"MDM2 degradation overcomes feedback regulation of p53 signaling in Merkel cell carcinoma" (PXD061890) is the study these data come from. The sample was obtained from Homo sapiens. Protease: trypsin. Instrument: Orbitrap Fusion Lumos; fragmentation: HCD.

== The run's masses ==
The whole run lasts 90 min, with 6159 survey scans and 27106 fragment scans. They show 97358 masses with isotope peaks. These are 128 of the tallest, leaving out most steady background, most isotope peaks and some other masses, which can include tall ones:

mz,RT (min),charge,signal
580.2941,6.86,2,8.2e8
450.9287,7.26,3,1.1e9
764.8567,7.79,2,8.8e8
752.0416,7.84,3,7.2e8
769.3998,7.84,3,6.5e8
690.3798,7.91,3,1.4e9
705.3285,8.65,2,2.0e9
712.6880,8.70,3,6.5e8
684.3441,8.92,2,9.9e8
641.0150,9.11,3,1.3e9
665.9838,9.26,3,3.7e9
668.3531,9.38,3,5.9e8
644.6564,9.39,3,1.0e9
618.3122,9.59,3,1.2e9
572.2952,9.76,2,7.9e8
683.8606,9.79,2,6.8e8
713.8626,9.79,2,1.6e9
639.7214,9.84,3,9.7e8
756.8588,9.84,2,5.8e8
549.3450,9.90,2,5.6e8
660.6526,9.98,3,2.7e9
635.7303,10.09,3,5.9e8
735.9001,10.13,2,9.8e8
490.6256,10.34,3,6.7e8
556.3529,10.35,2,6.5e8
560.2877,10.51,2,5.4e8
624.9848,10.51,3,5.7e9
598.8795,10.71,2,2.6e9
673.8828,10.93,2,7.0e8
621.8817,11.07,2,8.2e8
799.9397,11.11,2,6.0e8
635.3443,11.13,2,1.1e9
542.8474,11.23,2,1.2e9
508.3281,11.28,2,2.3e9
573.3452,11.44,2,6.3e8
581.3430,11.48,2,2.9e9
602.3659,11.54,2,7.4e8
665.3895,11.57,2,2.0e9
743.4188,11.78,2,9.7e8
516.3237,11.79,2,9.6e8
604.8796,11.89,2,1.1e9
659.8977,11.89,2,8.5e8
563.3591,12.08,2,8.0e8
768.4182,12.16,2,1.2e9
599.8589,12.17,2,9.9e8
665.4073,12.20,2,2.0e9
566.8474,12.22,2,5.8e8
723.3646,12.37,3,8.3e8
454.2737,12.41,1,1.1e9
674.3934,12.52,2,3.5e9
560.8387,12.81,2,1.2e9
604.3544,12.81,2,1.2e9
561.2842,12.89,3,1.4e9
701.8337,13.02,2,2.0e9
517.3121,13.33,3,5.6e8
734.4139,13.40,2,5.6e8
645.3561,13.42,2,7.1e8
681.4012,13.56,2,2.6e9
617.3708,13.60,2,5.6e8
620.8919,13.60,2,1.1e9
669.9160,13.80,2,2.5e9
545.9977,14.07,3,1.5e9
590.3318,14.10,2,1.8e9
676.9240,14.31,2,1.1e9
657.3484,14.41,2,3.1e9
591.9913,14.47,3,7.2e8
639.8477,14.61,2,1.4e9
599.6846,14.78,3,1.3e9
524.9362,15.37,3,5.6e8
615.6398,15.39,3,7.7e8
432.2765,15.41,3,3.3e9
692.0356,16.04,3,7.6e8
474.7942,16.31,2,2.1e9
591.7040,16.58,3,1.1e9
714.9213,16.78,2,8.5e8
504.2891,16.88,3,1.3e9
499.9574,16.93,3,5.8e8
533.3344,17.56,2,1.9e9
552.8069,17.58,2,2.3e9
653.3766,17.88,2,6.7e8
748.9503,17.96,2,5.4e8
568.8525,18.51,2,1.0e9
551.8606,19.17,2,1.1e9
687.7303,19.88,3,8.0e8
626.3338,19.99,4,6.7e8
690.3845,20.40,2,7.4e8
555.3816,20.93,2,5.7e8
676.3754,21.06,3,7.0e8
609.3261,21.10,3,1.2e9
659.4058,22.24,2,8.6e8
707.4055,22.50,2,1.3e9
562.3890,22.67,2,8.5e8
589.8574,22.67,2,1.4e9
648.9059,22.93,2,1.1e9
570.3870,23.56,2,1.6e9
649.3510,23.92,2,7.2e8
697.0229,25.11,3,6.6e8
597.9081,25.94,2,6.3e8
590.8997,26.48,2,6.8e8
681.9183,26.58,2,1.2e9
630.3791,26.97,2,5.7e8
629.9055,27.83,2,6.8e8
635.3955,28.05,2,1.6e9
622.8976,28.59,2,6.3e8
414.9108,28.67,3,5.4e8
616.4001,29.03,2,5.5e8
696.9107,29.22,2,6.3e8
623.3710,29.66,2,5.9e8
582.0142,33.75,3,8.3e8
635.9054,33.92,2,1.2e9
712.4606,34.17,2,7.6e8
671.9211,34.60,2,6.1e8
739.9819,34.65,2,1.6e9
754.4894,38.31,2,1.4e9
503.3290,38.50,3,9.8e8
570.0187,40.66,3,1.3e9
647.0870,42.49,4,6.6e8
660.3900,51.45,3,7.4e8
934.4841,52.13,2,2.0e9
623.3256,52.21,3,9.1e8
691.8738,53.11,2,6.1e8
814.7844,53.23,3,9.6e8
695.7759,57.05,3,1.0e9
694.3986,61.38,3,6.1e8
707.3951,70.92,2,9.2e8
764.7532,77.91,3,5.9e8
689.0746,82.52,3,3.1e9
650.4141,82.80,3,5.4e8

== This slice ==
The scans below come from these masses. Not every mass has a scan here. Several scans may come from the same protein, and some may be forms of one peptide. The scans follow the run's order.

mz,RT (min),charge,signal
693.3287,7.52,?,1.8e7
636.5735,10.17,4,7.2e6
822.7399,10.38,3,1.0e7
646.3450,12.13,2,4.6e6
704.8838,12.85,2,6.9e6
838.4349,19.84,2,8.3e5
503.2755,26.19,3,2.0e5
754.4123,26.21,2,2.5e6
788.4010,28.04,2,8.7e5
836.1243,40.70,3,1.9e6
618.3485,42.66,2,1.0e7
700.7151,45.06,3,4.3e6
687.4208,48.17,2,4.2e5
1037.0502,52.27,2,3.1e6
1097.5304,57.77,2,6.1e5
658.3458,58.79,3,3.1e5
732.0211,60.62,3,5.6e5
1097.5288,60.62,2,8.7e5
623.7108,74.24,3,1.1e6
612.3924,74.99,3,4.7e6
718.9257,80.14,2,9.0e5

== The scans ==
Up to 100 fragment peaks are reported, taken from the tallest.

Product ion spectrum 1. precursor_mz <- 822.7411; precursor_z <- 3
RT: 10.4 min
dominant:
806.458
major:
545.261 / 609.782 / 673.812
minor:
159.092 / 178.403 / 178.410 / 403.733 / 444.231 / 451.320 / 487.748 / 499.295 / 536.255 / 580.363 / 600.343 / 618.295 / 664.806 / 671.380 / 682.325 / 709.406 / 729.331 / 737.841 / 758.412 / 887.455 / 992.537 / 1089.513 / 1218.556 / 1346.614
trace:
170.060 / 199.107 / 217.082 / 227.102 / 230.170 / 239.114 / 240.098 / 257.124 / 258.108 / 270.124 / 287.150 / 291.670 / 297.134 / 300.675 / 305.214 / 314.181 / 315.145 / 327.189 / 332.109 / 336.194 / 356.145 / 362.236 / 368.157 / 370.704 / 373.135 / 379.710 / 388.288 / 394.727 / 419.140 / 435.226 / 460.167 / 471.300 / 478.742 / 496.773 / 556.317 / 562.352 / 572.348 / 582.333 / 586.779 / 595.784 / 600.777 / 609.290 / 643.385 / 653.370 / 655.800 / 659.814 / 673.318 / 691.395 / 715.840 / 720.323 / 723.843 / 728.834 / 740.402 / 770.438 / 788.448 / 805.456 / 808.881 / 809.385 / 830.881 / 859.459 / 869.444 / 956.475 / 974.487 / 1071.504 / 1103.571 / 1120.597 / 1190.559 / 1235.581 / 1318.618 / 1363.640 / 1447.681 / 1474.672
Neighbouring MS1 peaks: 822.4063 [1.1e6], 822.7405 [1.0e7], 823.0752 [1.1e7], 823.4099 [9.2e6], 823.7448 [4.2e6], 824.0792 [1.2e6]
Annotated peaks:
* 451.320 = y1
* 580.363 = y2
* 709.406 = y3
* 806.458 = y4
* 403.733 = y4^2+
* 992.537 = y5
* 496.773 = y5^2+
* 1120.597 = y6
* 362.236 = b1
* 499.295 = b2
* 600.343 = b3
* 300.675 = b3^2+
* 671.380 = b4
* 336.194 = b4^2+
* 758.412 = b5
* 379.710 = b5^2+
* 887.455 = b6
* 444.231 = b6^2+
* 974.487 = b7
* 487.748 = b7^2+
* 1089.513 = b8
* 545.261 = b8^2+
* 1218.556 = b9
* 609.782 = b9^2+
* 1346.614 = b10
* 673.812 = b10^2+
* 1474.672 = b11
* 737.841 = b11^2+
* 830.881 = b12^2+
* 562.352 = y2-H2O
* 691.395 = y3-H2O
* 788.448 = y4-H2O
* 394.727 = y4-H2O^2+
* 1103.571 = y6-NH3
* 582.333 = b3-H2O
* 291.670 = b3-H2O^2+
* 653.370 = b4-H2O
* 327.189 = b4-H2O^2+
* 740.402 = b5-H2O
* 370.704 = b5-H2O^2+
* 869.444 = b6-H2O
* 435.226 = b6-H2O^2+
* 956.475 = b7-H2O
* 478.742 = b7-H2O^2+
* 1071.504 = b8-H2O
* 536.255 = b8-H2O^2+
* 600.777 = b9-H2O^2+
* 664.806 = b10-H2O^2+
* 728.834 = b11-H2O^2+
* 729.331 = b11-NH3^2+
* 471.300 = a2
* 572.348 = a3
* 643.385 = a4
* 859.459 = a6
* 1190.559 = a9
* 1318.618 = a10
* 199.107 = int PE-CO
* 217.082 = int SE
* 227.102 = int PE
* 239.114 = int HT
* 240.098 = int EQ-H2O
* 257.124 = int QQ
* 258.108 = int EQ
* 287.150 = int QW-CO
* 315.145 = int QW
* 332.109 = int ESD
* 356.145 = int PEE
* 373.135 = int DEQ
* 419.140 = int SESD
* 460.167 = int SDEQ
* 159.092 = Imm-W
* 305.214 = tag ion
First choice: (+304.21)-GHTASESDEQQWPEEK(+304.21)
Confidence: near certain, 99%

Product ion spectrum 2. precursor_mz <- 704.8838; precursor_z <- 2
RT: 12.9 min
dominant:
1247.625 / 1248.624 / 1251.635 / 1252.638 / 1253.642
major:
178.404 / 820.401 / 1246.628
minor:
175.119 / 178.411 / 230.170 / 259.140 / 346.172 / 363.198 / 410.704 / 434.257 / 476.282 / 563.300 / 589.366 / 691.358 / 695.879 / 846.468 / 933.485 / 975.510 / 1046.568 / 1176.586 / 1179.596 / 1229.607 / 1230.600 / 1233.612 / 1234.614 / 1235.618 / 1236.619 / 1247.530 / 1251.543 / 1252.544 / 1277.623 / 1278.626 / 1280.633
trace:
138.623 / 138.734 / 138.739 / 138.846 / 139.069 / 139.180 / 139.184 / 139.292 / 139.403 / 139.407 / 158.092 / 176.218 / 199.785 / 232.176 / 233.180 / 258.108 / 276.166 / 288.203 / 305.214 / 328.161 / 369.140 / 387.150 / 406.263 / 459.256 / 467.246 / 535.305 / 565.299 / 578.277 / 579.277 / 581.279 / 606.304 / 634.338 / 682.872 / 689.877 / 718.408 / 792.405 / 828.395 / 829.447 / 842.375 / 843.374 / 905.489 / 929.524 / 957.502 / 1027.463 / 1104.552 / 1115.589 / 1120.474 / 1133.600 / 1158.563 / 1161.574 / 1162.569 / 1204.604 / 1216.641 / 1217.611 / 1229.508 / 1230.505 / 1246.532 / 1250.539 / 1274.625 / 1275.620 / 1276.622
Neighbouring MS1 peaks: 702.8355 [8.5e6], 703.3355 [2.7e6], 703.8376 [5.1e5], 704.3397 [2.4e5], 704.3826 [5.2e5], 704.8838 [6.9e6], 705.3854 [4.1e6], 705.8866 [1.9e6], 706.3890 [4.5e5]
Annotated peaks:
* 175.119 = y1
* 276.166 = y2
* 363.198 = y3
* 476.282 = y4
* 589.366 = y5
* 718.408 = y6
* 846.468 = y7
* 975.510 = y8
* 434.257 = b1
* 563.300 = b2
* 691.358 = b3
* 820.401 = b4
* 933.485 = b5
* 1046.568 = b6
* 1133.600 = b7
* 158.092 = y1-NH3
* 259.140 = y2-NH3
* 346.172 = y3-NH3
* 459.256 = y4-NH3
* 829.447 = y7-NH3
* 957.502 = y8-H2O
* 1115.589 = b7-H2O
* 1216.641 = b8-H2O
* 1217.611 = b8-NH3
* 406.263 = a1
* 535.305 = a2
* 792.405 = a4
* 905.489 = a5
* 695.879 = parent-H2O^2+
* 369.140 = int EQE-H2O
* 387.150 = int EQE
* 305.214 = tag ion
First choice: (+304.21)-EEQEILSTR
Confidence: near certain, 99%

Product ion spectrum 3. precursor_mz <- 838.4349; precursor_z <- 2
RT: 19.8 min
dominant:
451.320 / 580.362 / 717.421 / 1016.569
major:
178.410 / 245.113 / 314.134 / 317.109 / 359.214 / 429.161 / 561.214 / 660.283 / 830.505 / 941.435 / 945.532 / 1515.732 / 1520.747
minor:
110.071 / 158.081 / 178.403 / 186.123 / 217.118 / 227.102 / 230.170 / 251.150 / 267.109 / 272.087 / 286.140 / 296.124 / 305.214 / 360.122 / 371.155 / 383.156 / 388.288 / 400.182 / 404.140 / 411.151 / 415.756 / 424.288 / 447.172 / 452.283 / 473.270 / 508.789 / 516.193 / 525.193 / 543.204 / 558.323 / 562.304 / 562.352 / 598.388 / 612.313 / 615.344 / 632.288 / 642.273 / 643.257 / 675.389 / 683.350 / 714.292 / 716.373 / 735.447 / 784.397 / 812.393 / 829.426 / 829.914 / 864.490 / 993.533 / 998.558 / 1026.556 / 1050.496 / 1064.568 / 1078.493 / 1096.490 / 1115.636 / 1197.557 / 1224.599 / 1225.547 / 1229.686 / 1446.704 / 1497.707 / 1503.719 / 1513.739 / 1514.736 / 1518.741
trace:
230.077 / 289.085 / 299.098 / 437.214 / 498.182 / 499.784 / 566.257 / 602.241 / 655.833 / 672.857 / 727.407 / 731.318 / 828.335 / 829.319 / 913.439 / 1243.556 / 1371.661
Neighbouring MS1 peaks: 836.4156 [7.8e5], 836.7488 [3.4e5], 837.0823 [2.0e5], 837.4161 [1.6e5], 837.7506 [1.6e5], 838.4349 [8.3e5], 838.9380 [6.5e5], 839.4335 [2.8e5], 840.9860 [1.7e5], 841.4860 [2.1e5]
Annotated peaks:
* 451.320 = y1
* 598.388 = y2
* 735.447 = y3
* 864.490 = y4
* 993.533 = y5
* 1064.568 = y6
* 1224.599 = y7
* 452.283 = b1
* 612.313 = b2
* 683.350 = b3
* 812.393 = b4
* 941.435 = b5
* 1078.493 = b6
* 424.288 = a1
* 784.397 = a4
* 913.439 = a5
* 1050.496 = a6
* 110.071 = Imm-H
* 305.214 = tag ion
First choice: (+304.21)-FC(+57.02)AEEHFK(+304.21)
Confidence: very likely, 90%

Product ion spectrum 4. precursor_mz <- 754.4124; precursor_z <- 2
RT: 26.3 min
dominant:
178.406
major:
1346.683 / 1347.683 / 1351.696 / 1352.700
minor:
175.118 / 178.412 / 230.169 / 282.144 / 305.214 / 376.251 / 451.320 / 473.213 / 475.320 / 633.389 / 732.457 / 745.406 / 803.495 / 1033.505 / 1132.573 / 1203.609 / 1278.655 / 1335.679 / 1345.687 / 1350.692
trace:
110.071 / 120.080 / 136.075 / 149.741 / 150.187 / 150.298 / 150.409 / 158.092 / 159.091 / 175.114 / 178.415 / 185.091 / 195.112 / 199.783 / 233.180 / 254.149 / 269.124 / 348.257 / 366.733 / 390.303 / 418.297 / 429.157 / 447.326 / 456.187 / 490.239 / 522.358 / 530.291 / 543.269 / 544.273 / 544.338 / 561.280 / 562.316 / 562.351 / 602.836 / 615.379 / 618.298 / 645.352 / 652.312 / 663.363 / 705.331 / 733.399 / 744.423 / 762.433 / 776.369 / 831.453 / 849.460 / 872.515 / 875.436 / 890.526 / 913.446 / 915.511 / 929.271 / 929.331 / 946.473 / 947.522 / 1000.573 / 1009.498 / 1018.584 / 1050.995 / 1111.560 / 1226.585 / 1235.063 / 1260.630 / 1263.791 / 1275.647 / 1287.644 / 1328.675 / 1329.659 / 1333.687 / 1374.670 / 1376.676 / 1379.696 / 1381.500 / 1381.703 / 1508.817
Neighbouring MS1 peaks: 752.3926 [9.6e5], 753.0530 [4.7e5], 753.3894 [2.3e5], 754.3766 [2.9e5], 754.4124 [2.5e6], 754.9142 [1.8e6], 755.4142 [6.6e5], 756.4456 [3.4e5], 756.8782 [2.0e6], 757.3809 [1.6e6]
Annotated peaks:
* 175.118 = y1
* 490.239 = y3
* 618.298 = y4
* 705.331 = y5
* 776.369 = y6
* 875.436 = y7
* 946.473 = y8
* 1033.505 = y9
* 1132.573 = y10
* 376.251 = b1
* 475.320 = b2
* 562.351 = b3
* 633.389 = b4
* 732.457 = b5
* 803.495 = b6
* 890.526 = b7
* 1018.584 = b8
* 158.092 = y1-NH3
* 473.213 = y3-NH3
* 544.338 = b3-H2O
* 615.379 = b4-H2O
* 872.515 = b7-H2O
* 1000.573 = b8-H2O
* 348.257 = a1
* 447.326 = a2
* 745.406 = parent-H2O^2+
* 159.091 = Imm-W
* 305.214 = tag ion
First choice: (+304.21)-AVSAVASQWER
Confidence: near certain, 99%

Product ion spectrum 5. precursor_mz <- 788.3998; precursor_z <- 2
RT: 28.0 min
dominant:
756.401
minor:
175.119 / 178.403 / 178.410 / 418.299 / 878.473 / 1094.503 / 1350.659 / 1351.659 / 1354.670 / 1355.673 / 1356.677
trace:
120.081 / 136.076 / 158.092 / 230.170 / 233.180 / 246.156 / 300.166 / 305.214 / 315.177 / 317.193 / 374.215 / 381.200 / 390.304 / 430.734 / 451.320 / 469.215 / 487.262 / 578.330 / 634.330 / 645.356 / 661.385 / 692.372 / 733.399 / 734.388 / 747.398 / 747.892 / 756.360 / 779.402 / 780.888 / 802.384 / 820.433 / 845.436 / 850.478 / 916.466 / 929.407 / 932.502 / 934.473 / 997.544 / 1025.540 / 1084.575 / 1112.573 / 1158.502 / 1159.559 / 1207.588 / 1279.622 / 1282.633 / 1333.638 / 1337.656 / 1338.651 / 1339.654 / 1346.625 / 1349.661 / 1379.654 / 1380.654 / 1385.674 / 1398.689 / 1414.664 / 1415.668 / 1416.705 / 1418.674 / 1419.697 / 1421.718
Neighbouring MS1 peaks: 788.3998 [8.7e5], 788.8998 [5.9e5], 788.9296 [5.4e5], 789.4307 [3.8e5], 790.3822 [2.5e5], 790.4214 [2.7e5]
Annotated peaks:
* 175.119 = y1
* 246.156 = y2
* 317.193 = y3
* 1158.502 = y10
* 418.299 = b1
* 578.330 = b2
* 692.372 = b3
* 779.402 = b4
* 878.473 = b5
* 1025.540 = b6
* 1112.573 = b7
* 158.092 = y1-NH3
* 300.166 = y3-NH3
* 487.262 = y5-CH4SO
* 634.330 = y6-CH4SO
* 733.399 = y7-CH4SO
* 820.433 = y8-CH4SO
* 934.473 = y9-CH4SO
* 1094.503 = y10-CH4SO
* 390.304 = a1
* 850.478 = a5
* 997.544 = a6
* 1084.575 = a7
* 756.401 = parent-CH4SO^2+
* 120.081 = Imm-F
* 305.214 = tag ion
First choice: (+304.21)-LC(+57.02)NSVFSM(+15.99)AAR
Confidence: very likely, 90%

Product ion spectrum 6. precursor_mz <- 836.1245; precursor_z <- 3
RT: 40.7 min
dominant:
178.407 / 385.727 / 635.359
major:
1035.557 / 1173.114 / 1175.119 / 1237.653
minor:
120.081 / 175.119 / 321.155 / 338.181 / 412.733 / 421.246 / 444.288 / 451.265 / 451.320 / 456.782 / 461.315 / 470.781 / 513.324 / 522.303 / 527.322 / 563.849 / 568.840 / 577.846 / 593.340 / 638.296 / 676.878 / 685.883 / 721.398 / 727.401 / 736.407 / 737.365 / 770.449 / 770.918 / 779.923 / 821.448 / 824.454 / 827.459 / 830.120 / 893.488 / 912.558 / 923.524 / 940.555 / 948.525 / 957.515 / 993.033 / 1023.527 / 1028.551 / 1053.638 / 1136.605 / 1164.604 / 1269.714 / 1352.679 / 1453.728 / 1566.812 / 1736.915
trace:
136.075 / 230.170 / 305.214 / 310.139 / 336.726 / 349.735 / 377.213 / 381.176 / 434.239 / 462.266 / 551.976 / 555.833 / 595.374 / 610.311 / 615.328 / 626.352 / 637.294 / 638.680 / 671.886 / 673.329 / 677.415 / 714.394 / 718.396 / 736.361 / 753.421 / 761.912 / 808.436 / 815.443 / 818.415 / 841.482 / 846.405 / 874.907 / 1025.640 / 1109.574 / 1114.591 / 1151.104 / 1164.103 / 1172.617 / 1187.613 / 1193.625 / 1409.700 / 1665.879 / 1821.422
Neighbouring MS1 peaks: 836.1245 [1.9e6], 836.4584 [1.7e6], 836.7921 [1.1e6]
Annotated peaks:
* 175.119 = y1
* 338.181 = y2
* 451.265 = y3
* 522.303 = y4
* 593.340 = y5
* 721.398 = y6
* 948.525 = y8
* 1035.557 = y9
* 1136.605 = y10
* 1237.653 = y11
* 1352.679 = y12
* 1453.728 = y13
* 1566.812 = y14
* 1665.879 = y15
* 1736.915 = y16
* 1023.527 = y19^2+
* 461.315 = b1
* 770.449 = b4
* 385.727 = b4^2+
* 841.482 = b5
* 421.246 = b5^2+
* 940.555 = b6
* 470.781 = b6^2+
* 1053.638 = b7
* 527.322 = b7^2+
* 577.846 = b8^2+
* 1269.714 = b9
* 635.359 = b9^2+
* 685.883 = b10^2+
* 736.407 = b11^2+
* 779.923 = b12^2+
* 893.488 = b14^2+
* 957.515 = b15^2+
* 993.033 = b16^2+
* 1028.551 = b17^2+
* 321.155 = y2-NH3
* 434.239 = y3-NH3
* 818.415 = y7-NH3
* 753.421 = b4-NH3
* 377.213 = b4-NH3^2+
* 824.454 = b5-NH3
* 412.733 = b5-NH3^2+
* 923.524 = b6-NH3
* 462.266 = b6-NH3^2+
* 568.840 = b8-H2O^2+
* 626.352 = b9-H2O^2+
* 676.878 = b10-H2O^2+
* 727.401 = b11-H2O^2+
* 770.918 = b12-H2O^2+
* 827.459 = b13-H2O^2+
* 912.558 = a6
* 1025.640 = a7
* 830.120 = parent-H2O^3+
* 310.139 = int PPD
* 381.176 = int PPDA
* 136.075 = Imm-Y
* 305.214 = tag ion
First choice: (+304.21)-RPPDAVLTDTTSLNQAALYR
Confidence: near certain, 99%

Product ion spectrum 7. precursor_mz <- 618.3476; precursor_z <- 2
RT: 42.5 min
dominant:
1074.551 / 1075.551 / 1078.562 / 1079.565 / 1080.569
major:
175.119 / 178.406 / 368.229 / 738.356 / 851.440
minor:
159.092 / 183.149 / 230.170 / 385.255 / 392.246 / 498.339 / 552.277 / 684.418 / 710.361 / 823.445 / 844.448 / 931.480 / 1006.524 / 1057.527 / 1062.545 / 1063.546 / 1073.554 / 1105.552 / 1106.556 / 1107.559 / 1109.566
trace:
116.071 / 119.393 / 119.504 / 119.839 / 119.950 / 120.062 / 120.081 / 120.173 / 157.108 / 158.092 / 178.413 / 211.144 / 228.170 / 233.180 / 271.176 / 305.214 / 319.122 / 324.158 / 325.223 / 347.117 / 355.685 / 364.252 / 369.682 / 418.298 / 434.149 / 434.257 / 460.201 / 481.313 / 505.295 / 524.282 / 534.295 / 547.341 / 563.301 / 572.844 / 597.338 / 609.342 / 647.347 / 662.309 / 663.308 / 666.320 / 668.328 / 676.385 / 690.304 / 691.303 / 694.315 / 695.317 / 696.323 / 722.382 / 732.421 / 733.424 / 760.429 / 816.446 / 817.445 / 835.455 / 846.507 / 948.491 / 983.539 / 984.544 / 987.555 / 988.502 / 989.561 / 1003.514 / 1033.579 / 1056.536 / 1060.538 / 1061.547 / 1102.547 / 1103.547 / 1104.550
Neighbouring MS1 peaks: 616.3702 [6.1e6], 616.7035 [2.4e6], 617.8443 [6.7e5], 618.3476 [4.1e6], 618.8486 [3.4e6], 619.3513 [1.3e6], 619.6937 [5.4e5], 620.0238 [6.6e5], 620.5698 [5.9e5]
Annotated peaks:
* 175.119 = y1
* 385.255 = y3
* 498.339 = y4
* 684.418 = y5
* 844.448 = y6
* 392.246 = b1
* 552.277 = b2
* 738.356 = b3
* 851.440 = b4
* 948.491 = b5
* 157.108 = y1-H2O
* 158.092 = y1-NH3
* 271.176 = y2-NH3
* 368.229 = y3-NH3
* 481.313 = y4-NH3
* 364.252 = a1
* 524.282 = a2
* 710.361 = a3
* 823.445 = a4
* 609.342 = parent-H2O^2+
* 460.201 = int C(+57.02)WL
* 159.092 = Imm-W
* 305.214 = tag ion
First choice: (+304.21)-SC(+57.02)WLPLR
Confidence: near certain, 99%

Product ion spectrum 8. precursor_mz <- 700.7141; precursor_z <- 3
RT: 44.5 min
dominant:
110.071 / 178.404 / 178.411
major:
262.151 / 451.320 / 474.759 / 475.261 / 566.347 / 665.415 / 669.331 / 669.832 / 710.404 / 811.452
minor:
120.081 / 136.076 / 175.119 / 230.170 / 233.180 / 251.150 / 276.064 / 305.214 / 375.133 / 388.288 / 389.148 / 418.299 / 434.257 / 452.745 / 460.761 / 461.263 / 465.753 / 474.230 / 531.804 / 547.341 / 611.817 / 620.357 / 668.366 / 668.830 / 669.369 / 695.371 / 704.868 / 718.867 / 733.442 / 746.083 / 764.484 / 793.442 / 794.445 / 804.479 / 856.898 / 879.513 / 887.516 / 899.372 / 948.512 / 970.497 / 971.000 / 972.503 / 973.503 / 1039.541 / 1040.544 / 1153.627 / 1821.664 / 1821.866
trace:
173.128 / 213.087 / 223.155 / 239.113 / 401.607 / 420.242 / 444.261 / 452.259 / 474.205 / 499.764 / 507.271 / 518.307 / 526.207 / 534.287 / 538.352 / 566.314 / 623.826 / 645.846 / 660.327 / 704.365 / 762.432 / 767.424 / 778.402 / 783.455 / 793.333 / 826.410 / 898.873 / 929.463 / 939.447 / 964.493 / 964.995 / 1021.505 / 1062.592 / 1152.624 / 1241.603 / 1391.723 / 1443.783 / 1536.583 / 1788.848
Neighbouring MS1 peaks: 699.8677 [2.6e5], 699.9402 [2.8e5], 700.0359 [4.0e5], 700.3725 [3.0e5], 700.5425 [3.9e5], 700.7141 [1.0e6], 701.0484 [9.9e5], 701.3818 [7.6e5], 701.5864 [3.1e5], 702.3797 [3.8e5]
Annotated peaks:
* 451.320 = y1
* 566.347 = y2
* 665.415 = y3
* 764.484 = y4
* 879.513 = y5
* 1039.541 = y6
* 1152.624 = y7
* 434.257 = b1
* 547.341 = b2
* 710.404 = b3
* 811.452 = b4
* 948.512 = b5
* 474.759 = b5^2+
* 668.830 = b8^2+
* 793.442 = b4-H2O
* 465.753 = b5-H2O^2+
* 783.455 = a4
* 375.133 = int C(+57.02)DV
* 389.148 = int LC(+57.02)D
* 474.205 = int C(+57.02)DVV
* 526.207 = int HLC(+57.02)D
* 110.071 = Imm-H
* 136.076 = Imm-Y
* 305.214 = tag ion
* 475.261 = b5^2+ 13C
* 1040.544 = y6 13C
First choice: (+304.21)-ELYTHLC(+57.02)DVVDK(+304.21)
Confidence: near certain, 99%

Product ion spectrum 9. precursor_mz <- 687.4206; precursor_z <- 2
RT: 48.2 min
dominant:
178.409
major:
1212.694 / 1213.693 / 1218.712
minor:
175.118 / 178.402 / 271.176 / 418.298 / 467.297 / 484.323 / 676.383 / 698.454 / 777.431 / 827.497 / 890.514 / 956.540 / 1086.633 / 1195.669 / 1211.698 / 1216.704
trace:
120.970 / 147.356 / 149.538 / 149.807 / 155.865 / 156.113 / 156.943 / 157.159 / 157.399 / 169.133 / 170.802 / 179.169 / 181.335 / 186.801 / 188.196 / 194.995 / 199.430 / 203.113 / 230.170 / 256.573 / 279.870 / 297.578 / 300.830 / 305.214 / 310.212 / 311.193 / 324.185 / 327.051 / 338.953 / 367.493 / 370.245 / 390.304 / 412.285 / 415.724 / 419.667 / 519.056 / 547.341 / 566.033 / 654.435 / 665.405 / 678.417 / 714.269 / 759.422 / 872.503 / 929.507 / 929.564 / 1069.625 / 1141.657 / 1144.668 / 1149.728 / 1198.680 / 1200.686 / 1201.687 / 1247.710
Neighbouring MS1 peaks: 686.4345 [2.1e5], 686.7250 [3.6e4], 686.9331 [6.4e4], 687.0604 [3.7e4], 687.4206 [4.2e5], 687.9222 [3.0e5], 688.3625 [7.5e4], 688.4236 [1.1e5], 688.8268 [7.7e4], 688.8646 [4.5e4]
Annotated peaks:
* 175.118 = y1
* 484.323 = y4
* 698.454 = y6
* 827.497 = y7
* 956.540 = y8
* 418.298 = b1
* 547.341 = b2
* 676.383 = b3
* 777.431 = b4
* 890.514 = b5
* 1086.633 = b7
* 271.176 = y2-NH3
* 370.245 = y3-NH3
* 467.297 = y4-NH3
* 759.422 = b4-H2O
* 872.503 = b5-H2O
* 390.304 = a1
* 678.417 = parent-H2O^2+
* 310.212 = int LPV
* 305.214 = tag ion
First choice: (+304.21)-LEETLPVIR
Confidence: near certain, 99%

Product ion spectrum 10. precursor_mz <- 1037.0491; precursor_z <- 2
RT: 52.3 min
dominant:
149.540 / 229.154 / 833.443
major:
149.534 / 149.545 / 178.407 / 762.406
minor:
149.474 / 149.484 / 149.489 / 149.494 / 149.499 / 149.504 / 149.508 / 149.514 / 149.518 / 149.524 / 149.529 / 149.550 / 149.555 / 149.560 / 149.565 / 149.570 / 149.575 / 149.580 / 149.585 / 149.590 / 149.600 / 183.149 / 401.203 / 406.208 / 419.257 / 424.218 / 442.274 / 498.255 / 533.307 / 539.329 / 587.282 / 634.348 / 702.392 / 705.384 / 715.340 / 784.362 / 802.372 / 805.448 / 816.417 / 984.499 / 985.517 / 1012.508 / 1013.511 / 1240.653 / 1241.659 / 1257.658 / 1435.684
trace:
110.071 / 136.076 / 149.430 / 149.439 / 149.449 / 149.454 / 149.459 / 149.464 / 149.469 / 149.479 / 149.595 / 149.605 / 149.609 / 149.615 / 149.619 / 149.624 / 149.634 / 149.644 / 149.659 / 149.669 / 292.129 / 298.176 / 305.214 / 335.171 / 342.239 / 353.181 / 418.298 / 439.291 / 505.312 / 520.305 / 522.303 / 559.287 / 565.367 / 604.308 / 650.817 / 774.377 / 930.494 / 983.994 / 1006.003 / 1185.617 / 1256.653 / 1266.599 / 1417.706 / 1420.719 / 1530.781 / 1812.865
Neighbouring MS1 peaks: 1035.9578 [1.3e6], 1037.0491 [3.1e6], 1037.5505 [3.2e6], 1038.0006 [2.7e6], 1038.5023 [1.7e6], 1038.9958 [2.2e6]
Annotated peaks:
* 229.154 = y2
* 342.239 = y3
* 439.291 = y4
* 1240.653 = y12
* 419.257 = b1
* 520.305 = b2
* 634.348 = b3
* 705.384 = b4
* 762.406 = b5
* 833.443 = b6
* 930.494 = b7
* 1185.617 = b10
* 1256.653 = b11
* 816.417 = b6-NH3
* 805.448 = a6
* 298.176 = int SPL
* 353.181 = int PPGT
* 424.218 = int PPGTA
* 587.282 = int PPGTAY
* 136.076 = Imm-Y
* 305.214 = tag ion
* 1257.658 = b11 13C
First choice: (+304.21)-NTNAGAPPGTAYQSPLPL
Confidence: near certain, 99%

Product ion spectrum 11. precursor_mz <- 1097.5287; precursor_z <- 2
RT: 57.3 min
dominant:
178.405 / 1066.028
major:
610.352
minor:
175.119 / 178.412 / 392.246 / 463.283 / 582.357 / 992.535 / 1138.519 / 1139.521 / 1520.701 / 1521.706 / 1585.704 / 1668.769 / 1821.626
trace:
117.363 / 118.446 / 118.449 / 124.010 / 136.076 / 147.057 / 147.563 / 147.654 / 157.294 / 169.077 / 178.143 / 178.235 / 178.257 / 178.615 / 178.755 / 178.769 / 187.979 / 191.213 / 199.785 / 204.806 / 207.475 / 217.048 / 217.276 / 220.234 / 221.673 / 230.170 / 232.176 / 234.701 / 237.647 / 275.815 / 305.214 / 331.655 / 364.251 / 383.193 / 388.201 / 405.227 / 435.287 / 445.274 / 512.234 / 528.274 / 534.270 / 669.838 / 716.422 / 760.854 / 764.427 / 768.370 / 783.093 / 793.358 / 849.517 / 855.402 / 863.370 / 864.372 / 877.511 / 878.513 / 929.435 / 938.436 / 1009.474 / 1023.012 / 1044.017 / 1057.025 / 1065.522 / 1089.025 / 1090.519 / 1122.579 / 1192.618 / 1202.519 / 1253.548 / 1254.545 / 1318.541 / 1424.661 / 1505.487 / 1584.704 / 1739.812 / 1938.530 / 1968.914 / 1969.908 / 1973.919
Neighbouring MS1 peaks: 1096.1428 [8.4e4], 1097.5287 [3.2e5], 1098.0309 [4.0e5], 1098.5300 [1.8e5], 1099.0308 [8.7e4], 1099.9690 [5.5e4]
Annotated peaks:
* 175.119 = y1
* 405.227 = y3
* 534.270 = y4
* 768.370 = y6
* 855.402 = y7
* 1202.519 = y10
* 1584.704 = y14
* 392.246 = b1
* 463.283 = b2
* 610.352 = b3
* 764.427 = b5
* 877.511 = b6
* 992.535 = b7
* 1192.618 = b9
* 388.201 = y3-NH3
* 938.436 = y8-CH4SO
* 1009.474 = y9-CH4SO
* 1138.519 = y10-CH4SO
* 1253.548 = y11-CH4SO
* 1520.701 = y14-CH4SO
* 445.274 = b2-H2O
* 364.251 = a1
* 435.287 = a2
* 582.357 = a3
* 849.517 = a6
* 1065.522 = parent-CH4SO^2+
* 383.193 = int PGID
* 512.234 = int PGIDE
* 136.076 = Imm-Y
* 305.214 = tag ion
* 1139.521 = y10-CH4SO 13C
* 1254.545 = y11-CH4SO 13C
First choice: (+304.21)-SAFPGIDEAM(+15.99)SYAEVMR
Confidence: near certain, 99%

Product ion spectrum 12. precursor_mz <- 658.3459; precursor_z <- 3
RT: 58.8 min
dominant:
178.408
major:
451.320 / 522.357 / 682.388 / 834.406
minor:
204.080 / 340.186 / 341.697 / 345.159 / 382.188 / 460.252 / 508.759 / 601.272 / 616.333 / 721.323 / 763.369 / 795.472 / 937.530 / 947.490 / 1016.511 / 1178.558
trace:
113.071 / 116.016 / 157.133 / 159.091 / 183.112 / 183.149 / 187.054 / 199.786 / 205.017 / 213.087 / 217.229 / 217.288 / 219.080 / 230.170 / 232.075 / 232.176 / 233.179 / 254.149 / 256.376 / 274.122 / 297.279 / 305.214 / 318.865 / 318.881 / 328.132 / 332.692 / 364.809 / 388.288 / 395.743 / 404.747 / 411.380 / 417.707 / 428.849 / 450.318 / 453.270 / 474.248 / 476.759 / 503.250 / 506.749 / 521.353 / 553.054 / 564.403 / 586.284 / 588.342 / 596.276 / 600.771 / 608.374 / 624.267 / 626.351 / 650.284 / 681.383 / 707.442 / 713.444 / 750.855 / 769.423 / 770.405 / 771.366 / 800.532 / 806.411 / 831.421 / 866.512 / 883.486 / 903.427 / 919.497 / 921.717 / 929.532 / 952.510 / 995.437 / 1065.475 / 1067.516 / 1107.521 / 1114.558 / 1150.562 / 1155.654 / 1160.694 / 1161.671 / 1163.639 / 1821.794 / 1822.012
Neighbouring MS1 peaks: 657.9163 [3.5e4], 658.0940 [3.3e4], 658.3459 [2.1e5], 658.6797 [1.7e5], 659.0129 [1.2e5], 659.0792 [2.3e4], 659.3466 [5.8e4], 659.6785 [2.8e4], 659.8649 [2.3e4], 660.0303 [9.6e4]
Annotated peaks:
* 451.320 = y1
* 522.357 = y2
* 682.388 = y3
* 341.697 = y3^2+
* 795.472 = y4
* 866.512 = y5
* 453.270 = b4
* 616.333 = b5
* 763.369 = b6
* 834.406 = b7
* 947.490 = b8
* 1107.521 = b9
* 1178.558 = b10
* 770.405 = b7-CH4SO
* 1114.558 = b10-CH4SO
* 183.149 = a2
* 588.342 = a5
* 806.411 = a7
* 919.497 = a8
* 1150.562 = a10
* 204.080 = int C(+57.02)A-CO
* 219.080 = int M(+15.99)A
* 232.075 = int C(+57.02)A
* 274.122 = int IC(+57.02)
* 340.186 = int PLE
* 345.159 = int AIC(+57.02)
* 503.250 = int PLEY
* 650.284 = int PLEYM(+15.99)
* 721.323 = int PLEYM(+15.99)A
* 305.214 = tag ion
First choice: LPLEYM(+15.99)AIC(+57.02)ALC(+57.02)AK(+304.21)
Confidence: near certain, 98%

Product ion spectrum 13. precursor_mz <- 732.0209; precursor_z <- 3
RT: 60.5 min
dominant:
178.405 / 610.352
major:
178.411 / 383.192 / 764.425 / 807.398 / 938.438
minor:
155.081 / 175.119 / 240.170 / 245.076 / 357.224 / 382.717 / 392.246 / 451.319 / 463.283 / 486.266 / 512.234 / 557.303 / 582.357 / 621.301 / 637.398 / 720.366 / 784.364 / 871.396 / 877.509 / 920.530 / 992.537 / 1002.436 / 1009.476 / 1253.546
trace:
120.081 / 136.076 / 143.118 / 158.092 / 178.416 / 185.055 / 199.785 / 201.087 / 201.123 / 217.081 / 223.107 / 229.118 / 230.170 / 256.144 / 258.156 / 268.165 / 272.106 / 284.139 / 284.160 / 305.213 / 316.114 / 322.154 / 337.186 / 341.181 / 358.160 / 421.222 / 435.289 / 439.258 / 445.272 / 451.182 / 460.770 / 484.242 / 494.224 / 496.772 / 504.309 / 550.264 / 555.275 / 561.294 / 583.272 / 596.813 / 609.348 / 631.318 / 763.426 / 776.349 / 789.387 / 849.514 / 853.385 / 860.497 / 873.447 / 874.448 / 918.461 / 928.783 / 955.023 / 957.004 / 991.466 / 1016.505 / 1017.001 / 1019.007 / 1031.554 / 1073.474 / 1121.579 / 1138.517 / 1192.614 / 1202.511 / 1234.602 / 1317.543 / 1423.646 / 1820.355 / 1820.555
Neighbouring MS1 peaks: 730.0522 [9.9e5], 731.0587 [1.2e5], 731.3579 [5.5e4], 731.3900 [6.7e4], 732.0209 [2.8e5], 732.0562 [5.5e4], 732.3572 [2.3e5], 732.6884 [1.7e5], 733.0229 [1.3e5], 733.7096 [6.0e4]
Same neutral mass as scan 11, at another charge, but 3 min later. A modification may sit on another residue here, which would move the fragments between the two sites. Recurring here: that scan's b2, b3, b5, b6, b7, b9, y1 and y10.
Annotated peaks:
* 175.119 = y1
* 322.154 = y2
* 421.222 = y3
* 550.264 = y4
* 621.301 = y5
* 784.364 = y6
* 871.396 = y7
* 1002.436 = y8
* 1073.474 = y9
* 1202.511 = y10
* 1317.543 = y11
* 392.246 = b1
* 463.283 = b2
* 610.352 = b3
* 764.425 = b5
* 877.509 = b6
* 992.537 = b7
* 1121.579 = b8
* 1192.614 = b9
* 158.092 = y1-NH3
* 258.156 = y2-CH4SO
* 357.224 = y3-CH4SO
* 486.266 = y4-CH4SO
* 557.303 = y5-CH4SO
* 720.366 = y6-CH4SO
* 807.398 = y7-CH4SO
* 853.385 = y7-H2O
* 938.438 = y8-CH4SO
* 1009.476 = y9-CH4SO
* 1138.517 = y10-CH4SO
* 1253.546 = y11-CH4SO
* 1423.646 = y13-CH4SO
* 445.272 = b2-H2O
* 435.289 = a2
* 582.357 = a3
* 849.514 = a6
* 268.165 = int PGI
* 316.114 = int DEA
* 358.160 = int IDE
* 383.192 = int PGID
* 451.182 = int SYAE
* 512.234 = int PGIDE
* 583.272 = int PGIDEA
* 120.081 = Imm-F
* 136.076 = Imm-Y
* 305.213 = tag ion
First choice: (+304.21)-SAFPGIDEAMSYAEVM(+15.99)R
Confidence: near certain, 99%

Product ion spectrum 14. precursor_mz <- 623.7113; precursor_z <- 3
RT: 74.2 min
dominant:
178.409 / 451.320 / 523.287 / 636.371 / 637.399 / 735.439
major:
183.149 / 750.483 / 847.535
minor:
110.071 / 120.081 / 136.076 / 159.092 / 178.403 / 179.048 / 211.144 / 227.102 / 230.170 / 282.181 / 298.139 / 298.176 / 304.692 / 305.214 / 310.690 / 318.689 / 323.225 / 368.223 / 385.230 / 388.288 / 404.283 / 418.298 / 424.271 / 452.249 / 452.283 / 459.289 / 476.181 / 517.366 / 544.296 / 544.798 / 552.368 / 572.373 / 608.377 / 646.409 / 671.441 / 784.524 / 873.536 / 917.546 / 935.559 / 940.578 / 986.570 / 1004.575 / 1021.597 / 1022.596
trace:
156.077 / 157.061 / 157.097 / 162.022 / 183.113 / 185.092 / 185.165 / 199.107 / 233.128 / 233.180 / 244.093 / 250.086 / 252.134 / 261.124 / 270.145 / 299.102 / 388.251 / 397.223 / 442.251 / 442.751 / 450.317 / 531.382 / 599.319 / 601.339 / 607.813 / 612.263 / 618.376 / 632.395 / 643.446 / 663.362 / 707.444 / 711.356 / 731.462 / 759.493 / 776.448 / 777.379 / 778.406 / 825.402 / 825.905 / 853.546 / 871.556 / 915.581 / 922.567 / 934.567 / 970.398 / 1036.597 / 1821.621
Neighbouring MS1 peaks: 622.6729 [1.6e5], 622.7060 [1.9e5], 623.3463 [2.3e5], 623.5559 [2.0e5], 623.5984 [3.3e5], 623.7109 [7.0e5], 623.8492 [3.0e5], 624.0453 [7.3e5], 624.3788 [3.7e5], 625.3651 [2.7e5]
Annotated peaks:
* 451.320 = y1
* 637.399 = y2
* 750.483 = y3
* 847.535 = y4
* 424.271 = y4^2+
* 934.567 = y5
* 1021.597 = y6
* 452.249 = b1
* 523.287 = b2
* 636.371 = b3
* 735.439 = b4
* 935.559 = b6
* 1022.596 = b7
* 310.690 = y2-NH3^2+
* 459.289 = b2-CH4SO
* 572.373 = b3-CH4SO
* 671.441 = b4-CH4SO
* 784.524 = b5-CH4SO
* 871.556 = b6-CH4SO
* 917.546 = b6-H2O
* 1004.575 = b7-H2O
* 608.377 = a3
* 707.444 = a4
* 157.097 = int SP-CO
* 183.149 = int PL-CO
* 185.092 = int SP
* 211.144 = int PL
* 298.176 = int SPL
* 397.223 = int PLW
* 159.092 = Imm-W
* 305.214 = tag ion
First choice: (+304.21)-M(+15.99)ALVLSSPLWK(+304.21)
Confidence: near certain, 99%

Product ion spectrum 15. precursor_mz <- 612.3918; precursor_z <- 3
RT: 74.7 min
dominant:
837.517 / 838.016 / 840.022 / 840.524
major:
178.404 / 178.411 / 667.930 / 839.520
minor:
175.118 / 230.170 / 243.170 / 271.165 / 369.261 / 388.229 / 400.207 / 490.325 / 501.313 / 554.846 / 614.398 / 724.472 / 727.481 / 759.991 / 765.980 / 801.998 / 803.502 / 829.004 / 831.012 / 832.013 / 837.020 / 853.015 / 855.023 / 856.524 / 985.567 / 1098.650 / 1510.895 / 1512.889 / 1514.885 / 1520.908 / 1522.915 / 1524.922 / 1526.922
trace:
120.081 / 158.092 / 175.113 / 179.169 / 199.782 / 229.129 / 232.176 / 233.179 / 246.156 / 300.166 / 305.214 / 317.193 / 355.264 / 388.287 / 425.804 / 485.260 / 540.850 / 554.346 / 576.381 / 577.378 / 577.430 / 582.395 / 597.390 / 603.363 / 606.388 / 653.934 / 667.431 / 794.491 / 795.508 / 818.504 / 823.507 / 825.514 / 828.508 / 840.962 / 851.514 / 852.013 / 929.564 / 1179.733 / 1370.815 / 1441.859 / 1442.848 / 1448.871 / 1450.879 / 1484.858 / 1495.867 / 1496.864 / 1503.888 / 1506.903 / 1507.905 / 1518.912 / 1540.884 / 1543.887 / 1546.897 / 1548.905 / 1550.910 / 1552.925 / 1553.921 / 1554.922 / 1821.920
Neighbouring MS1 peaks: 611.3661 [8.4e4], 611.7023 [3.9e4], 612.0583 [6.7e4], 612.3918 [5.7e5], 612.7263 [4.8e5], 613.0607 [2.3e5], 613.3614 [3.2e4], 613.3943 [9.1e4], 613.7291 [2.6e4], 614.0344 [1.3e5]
Annotated peaks:
* 175.118 = y1
* 246.156 = y2
* 317.193 = y3
* 388.229 = y4
* 501.313 = y5
* 614.398 = y6
* 727.481 = y7
* 856.524 = y8
* 985.567 = y9
* 1098.650 = y10
* 369.261 = b1^2+
* 425.804 = b2^2+
* 490.325 = b3^2+
* 554.846 = b4^2+
* 667.930 = b6^2+
* 724.472 = b7^2+
* 759.991 = b8^2+
* 795.508 = b9^2+
* 158.092 = y1-NH3
* 229.129 = y2-NH3
* 300.166 = y3-NH3
* 606.388 = parent-H2O^3+
* 485.260 = int LEEL
* 305.214 = tag ion
First choice: (+304.21)-K(+304.21)LEELLLAAAR
Confidence: near certain, 99%

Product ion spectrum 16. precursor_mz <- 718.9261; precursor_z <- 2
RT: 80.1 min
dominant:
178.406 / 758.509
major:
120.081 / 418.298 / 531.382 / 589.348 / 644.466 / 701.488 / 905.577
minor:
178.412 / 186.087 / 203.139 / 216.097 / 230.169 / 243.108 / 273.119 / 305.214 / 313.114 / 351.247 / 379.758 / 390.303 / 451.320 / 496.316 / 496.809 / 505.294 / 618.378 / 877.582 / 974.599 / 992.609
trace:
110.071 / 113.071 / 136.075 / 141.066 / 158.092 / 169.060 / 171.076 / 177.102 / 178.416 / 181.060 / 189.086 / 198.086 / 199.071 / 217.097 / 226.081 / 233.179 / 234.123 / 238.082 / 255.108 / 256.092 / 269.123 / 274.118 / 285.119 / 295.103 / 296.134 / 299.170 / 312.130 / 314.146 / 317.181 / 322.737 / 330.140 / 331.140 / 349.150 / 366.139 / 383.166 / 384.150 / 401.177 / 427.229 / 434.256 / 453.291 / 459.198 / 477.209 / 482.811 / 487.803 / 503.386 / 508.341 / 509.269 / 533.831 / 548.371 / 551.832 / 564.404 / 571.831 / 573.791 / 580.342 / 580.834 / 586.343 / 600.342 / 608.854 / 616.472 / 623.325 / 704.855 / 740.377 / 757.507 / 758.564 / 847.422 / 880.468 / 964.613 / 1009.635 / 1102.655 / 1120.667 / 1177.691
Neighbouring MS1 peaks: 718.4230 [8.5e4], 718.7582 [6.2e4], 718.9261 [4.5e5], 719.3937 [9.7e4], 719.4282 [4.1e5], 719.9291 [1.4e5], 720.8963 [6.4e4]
Annotated peaks:
* 203.139 = y2
* 317.181 = y4
* 418.298 = b1
* 531.382 = b2
* 644.466 = b3
* 701.488 = b4
* 758.509 = b5
* 905.577 = b6
* 992.609 = b7
* 1120.667 = b8
* 1177.691 = b9
* 299.170 = y4-H2O
* 974.599 = b7-H2O
* 1102.655 = b8-H2O
* 390.303 = a1
* 503.386 = a2
* 616.472 = a3
* 877.582 = a6
* 964.613 = a7
* 158.092 = int QG-CO
* 186.087 = int QG
* 198.086 = int SQ-H2O
* 216.097 = int SQ
* 243.108 = int QGG
* 255.108 = int SQG-H2O
* 273.119 = int SQG
* 314.146 = int QGGA
* 330.140 = int SQGG
* 349.150 = int GGFS
* 120.081 = Imm-F
* 305.214 = tag ion
First choice: (+304.21)-IILGGFSQGGAL
Confidence: near certain, 99%

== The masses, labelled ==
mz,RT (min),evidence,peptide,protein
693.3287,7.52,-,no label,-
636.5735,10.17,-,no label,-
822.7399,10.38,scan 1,(+304.21)-GHTASESDEQQWPEEK(+304.21),PDS5B
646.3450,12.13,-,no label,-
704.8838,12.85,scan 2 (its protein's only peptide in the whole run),(+304.21)-EEQEILSTR,KAT6B (rests on one peptide)
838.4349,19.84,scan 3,(+304.21)-FC(+57.02)AEEHFK(+304.21),ZZEF1
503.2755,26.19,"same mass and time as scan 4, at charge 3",(+304.21)-AVSAVASQWER,OSBPL1A (or a close relative)
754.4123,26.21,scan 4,(+304.21)-AVSAVASQWER,OSBPL1A (or a close relative)
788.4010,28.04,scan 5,(+304.21)-LC(+57.02)NSVFSM(+15.99)AAR,ZZEF1
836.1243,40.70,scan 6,(+304.21)-RPPDAVLTDTTSLNQAALYR,HSD17B4
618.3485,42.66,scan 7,(+304.21)-SC(+57.02)WLPLR,LYPLA1
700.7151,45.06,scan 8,(+304.21)-ELYTHLC(+57.02)DVVDK(+304.21),ZZEF1
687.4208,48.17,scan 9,(+304.21)-LEETLPVIR,GET3
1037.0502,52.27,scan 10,(+304.21)-NTNAGAPPGTAYQSPLPL,OGDH
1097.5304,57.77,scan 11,(+304.21)-SAFPGIDEAM(+15.99)SYAEVMR,GET3
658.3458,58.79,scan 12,LPLEYM(+15.99)AIC(+57.02)ALC(+57.02)AK(+304.21),PDS5B
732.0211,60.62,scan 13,(+304.21)-SAFPGIDEAMSYAEVM(+15.99)R,GET3
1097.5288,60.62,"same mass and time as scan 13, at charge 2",(+304.21)-SAFPGIDEAMSYAEVM(+15.99)R,GET3
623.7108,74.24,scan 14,(+304.21)-M(+15.99)ALVLSSPLWK(+304.21),ZZEF1
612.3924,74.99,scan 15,(+304.21)-K(+304.21)LEELLLAAAR,OSBPL1A
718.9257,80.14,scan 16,(+304.21)-IILGGFSQGGAL,LYPLA1

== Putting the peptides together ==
- Scans 1 and 12: 2 peptides of Sister chromatid cohesion protein PDS5 homolog B (PDS5B, Q9NTI5). These scans cover residues 935-948 and 1253-1268 of its 1447 residues.
- Scans 3, 5, 8 and 14: 4 peptides of Zinc finger ZZ-type and EF-hand domain-containing protein 1 (ZZEF1, O43149). These scans cover residues 611-618, 830-841, 1025-1035 and 1241-1251 of its 2961 residues.
- Scans 4 and 15: 2 peptides of Oxysterol-binding protein-related protein 1 (OSBPL1A, Q9BXW6). These scans cover residues 140-150 and 610-620 of its 950 residues. 1 of the peptides could also come from a close relative.
- Scans 7 and 16: 2 peptides of Acyl-protein thioesterase 1 (LYPLA1, O75608). These scans cover residues 113-124 and 143-149 of its 230 residues.
- Scans 9, 11 and 13: 2 peptides of ATPase GET3 (GET3, O43681). These scans cover residues 137-153 and 222-230 of its 348 residues.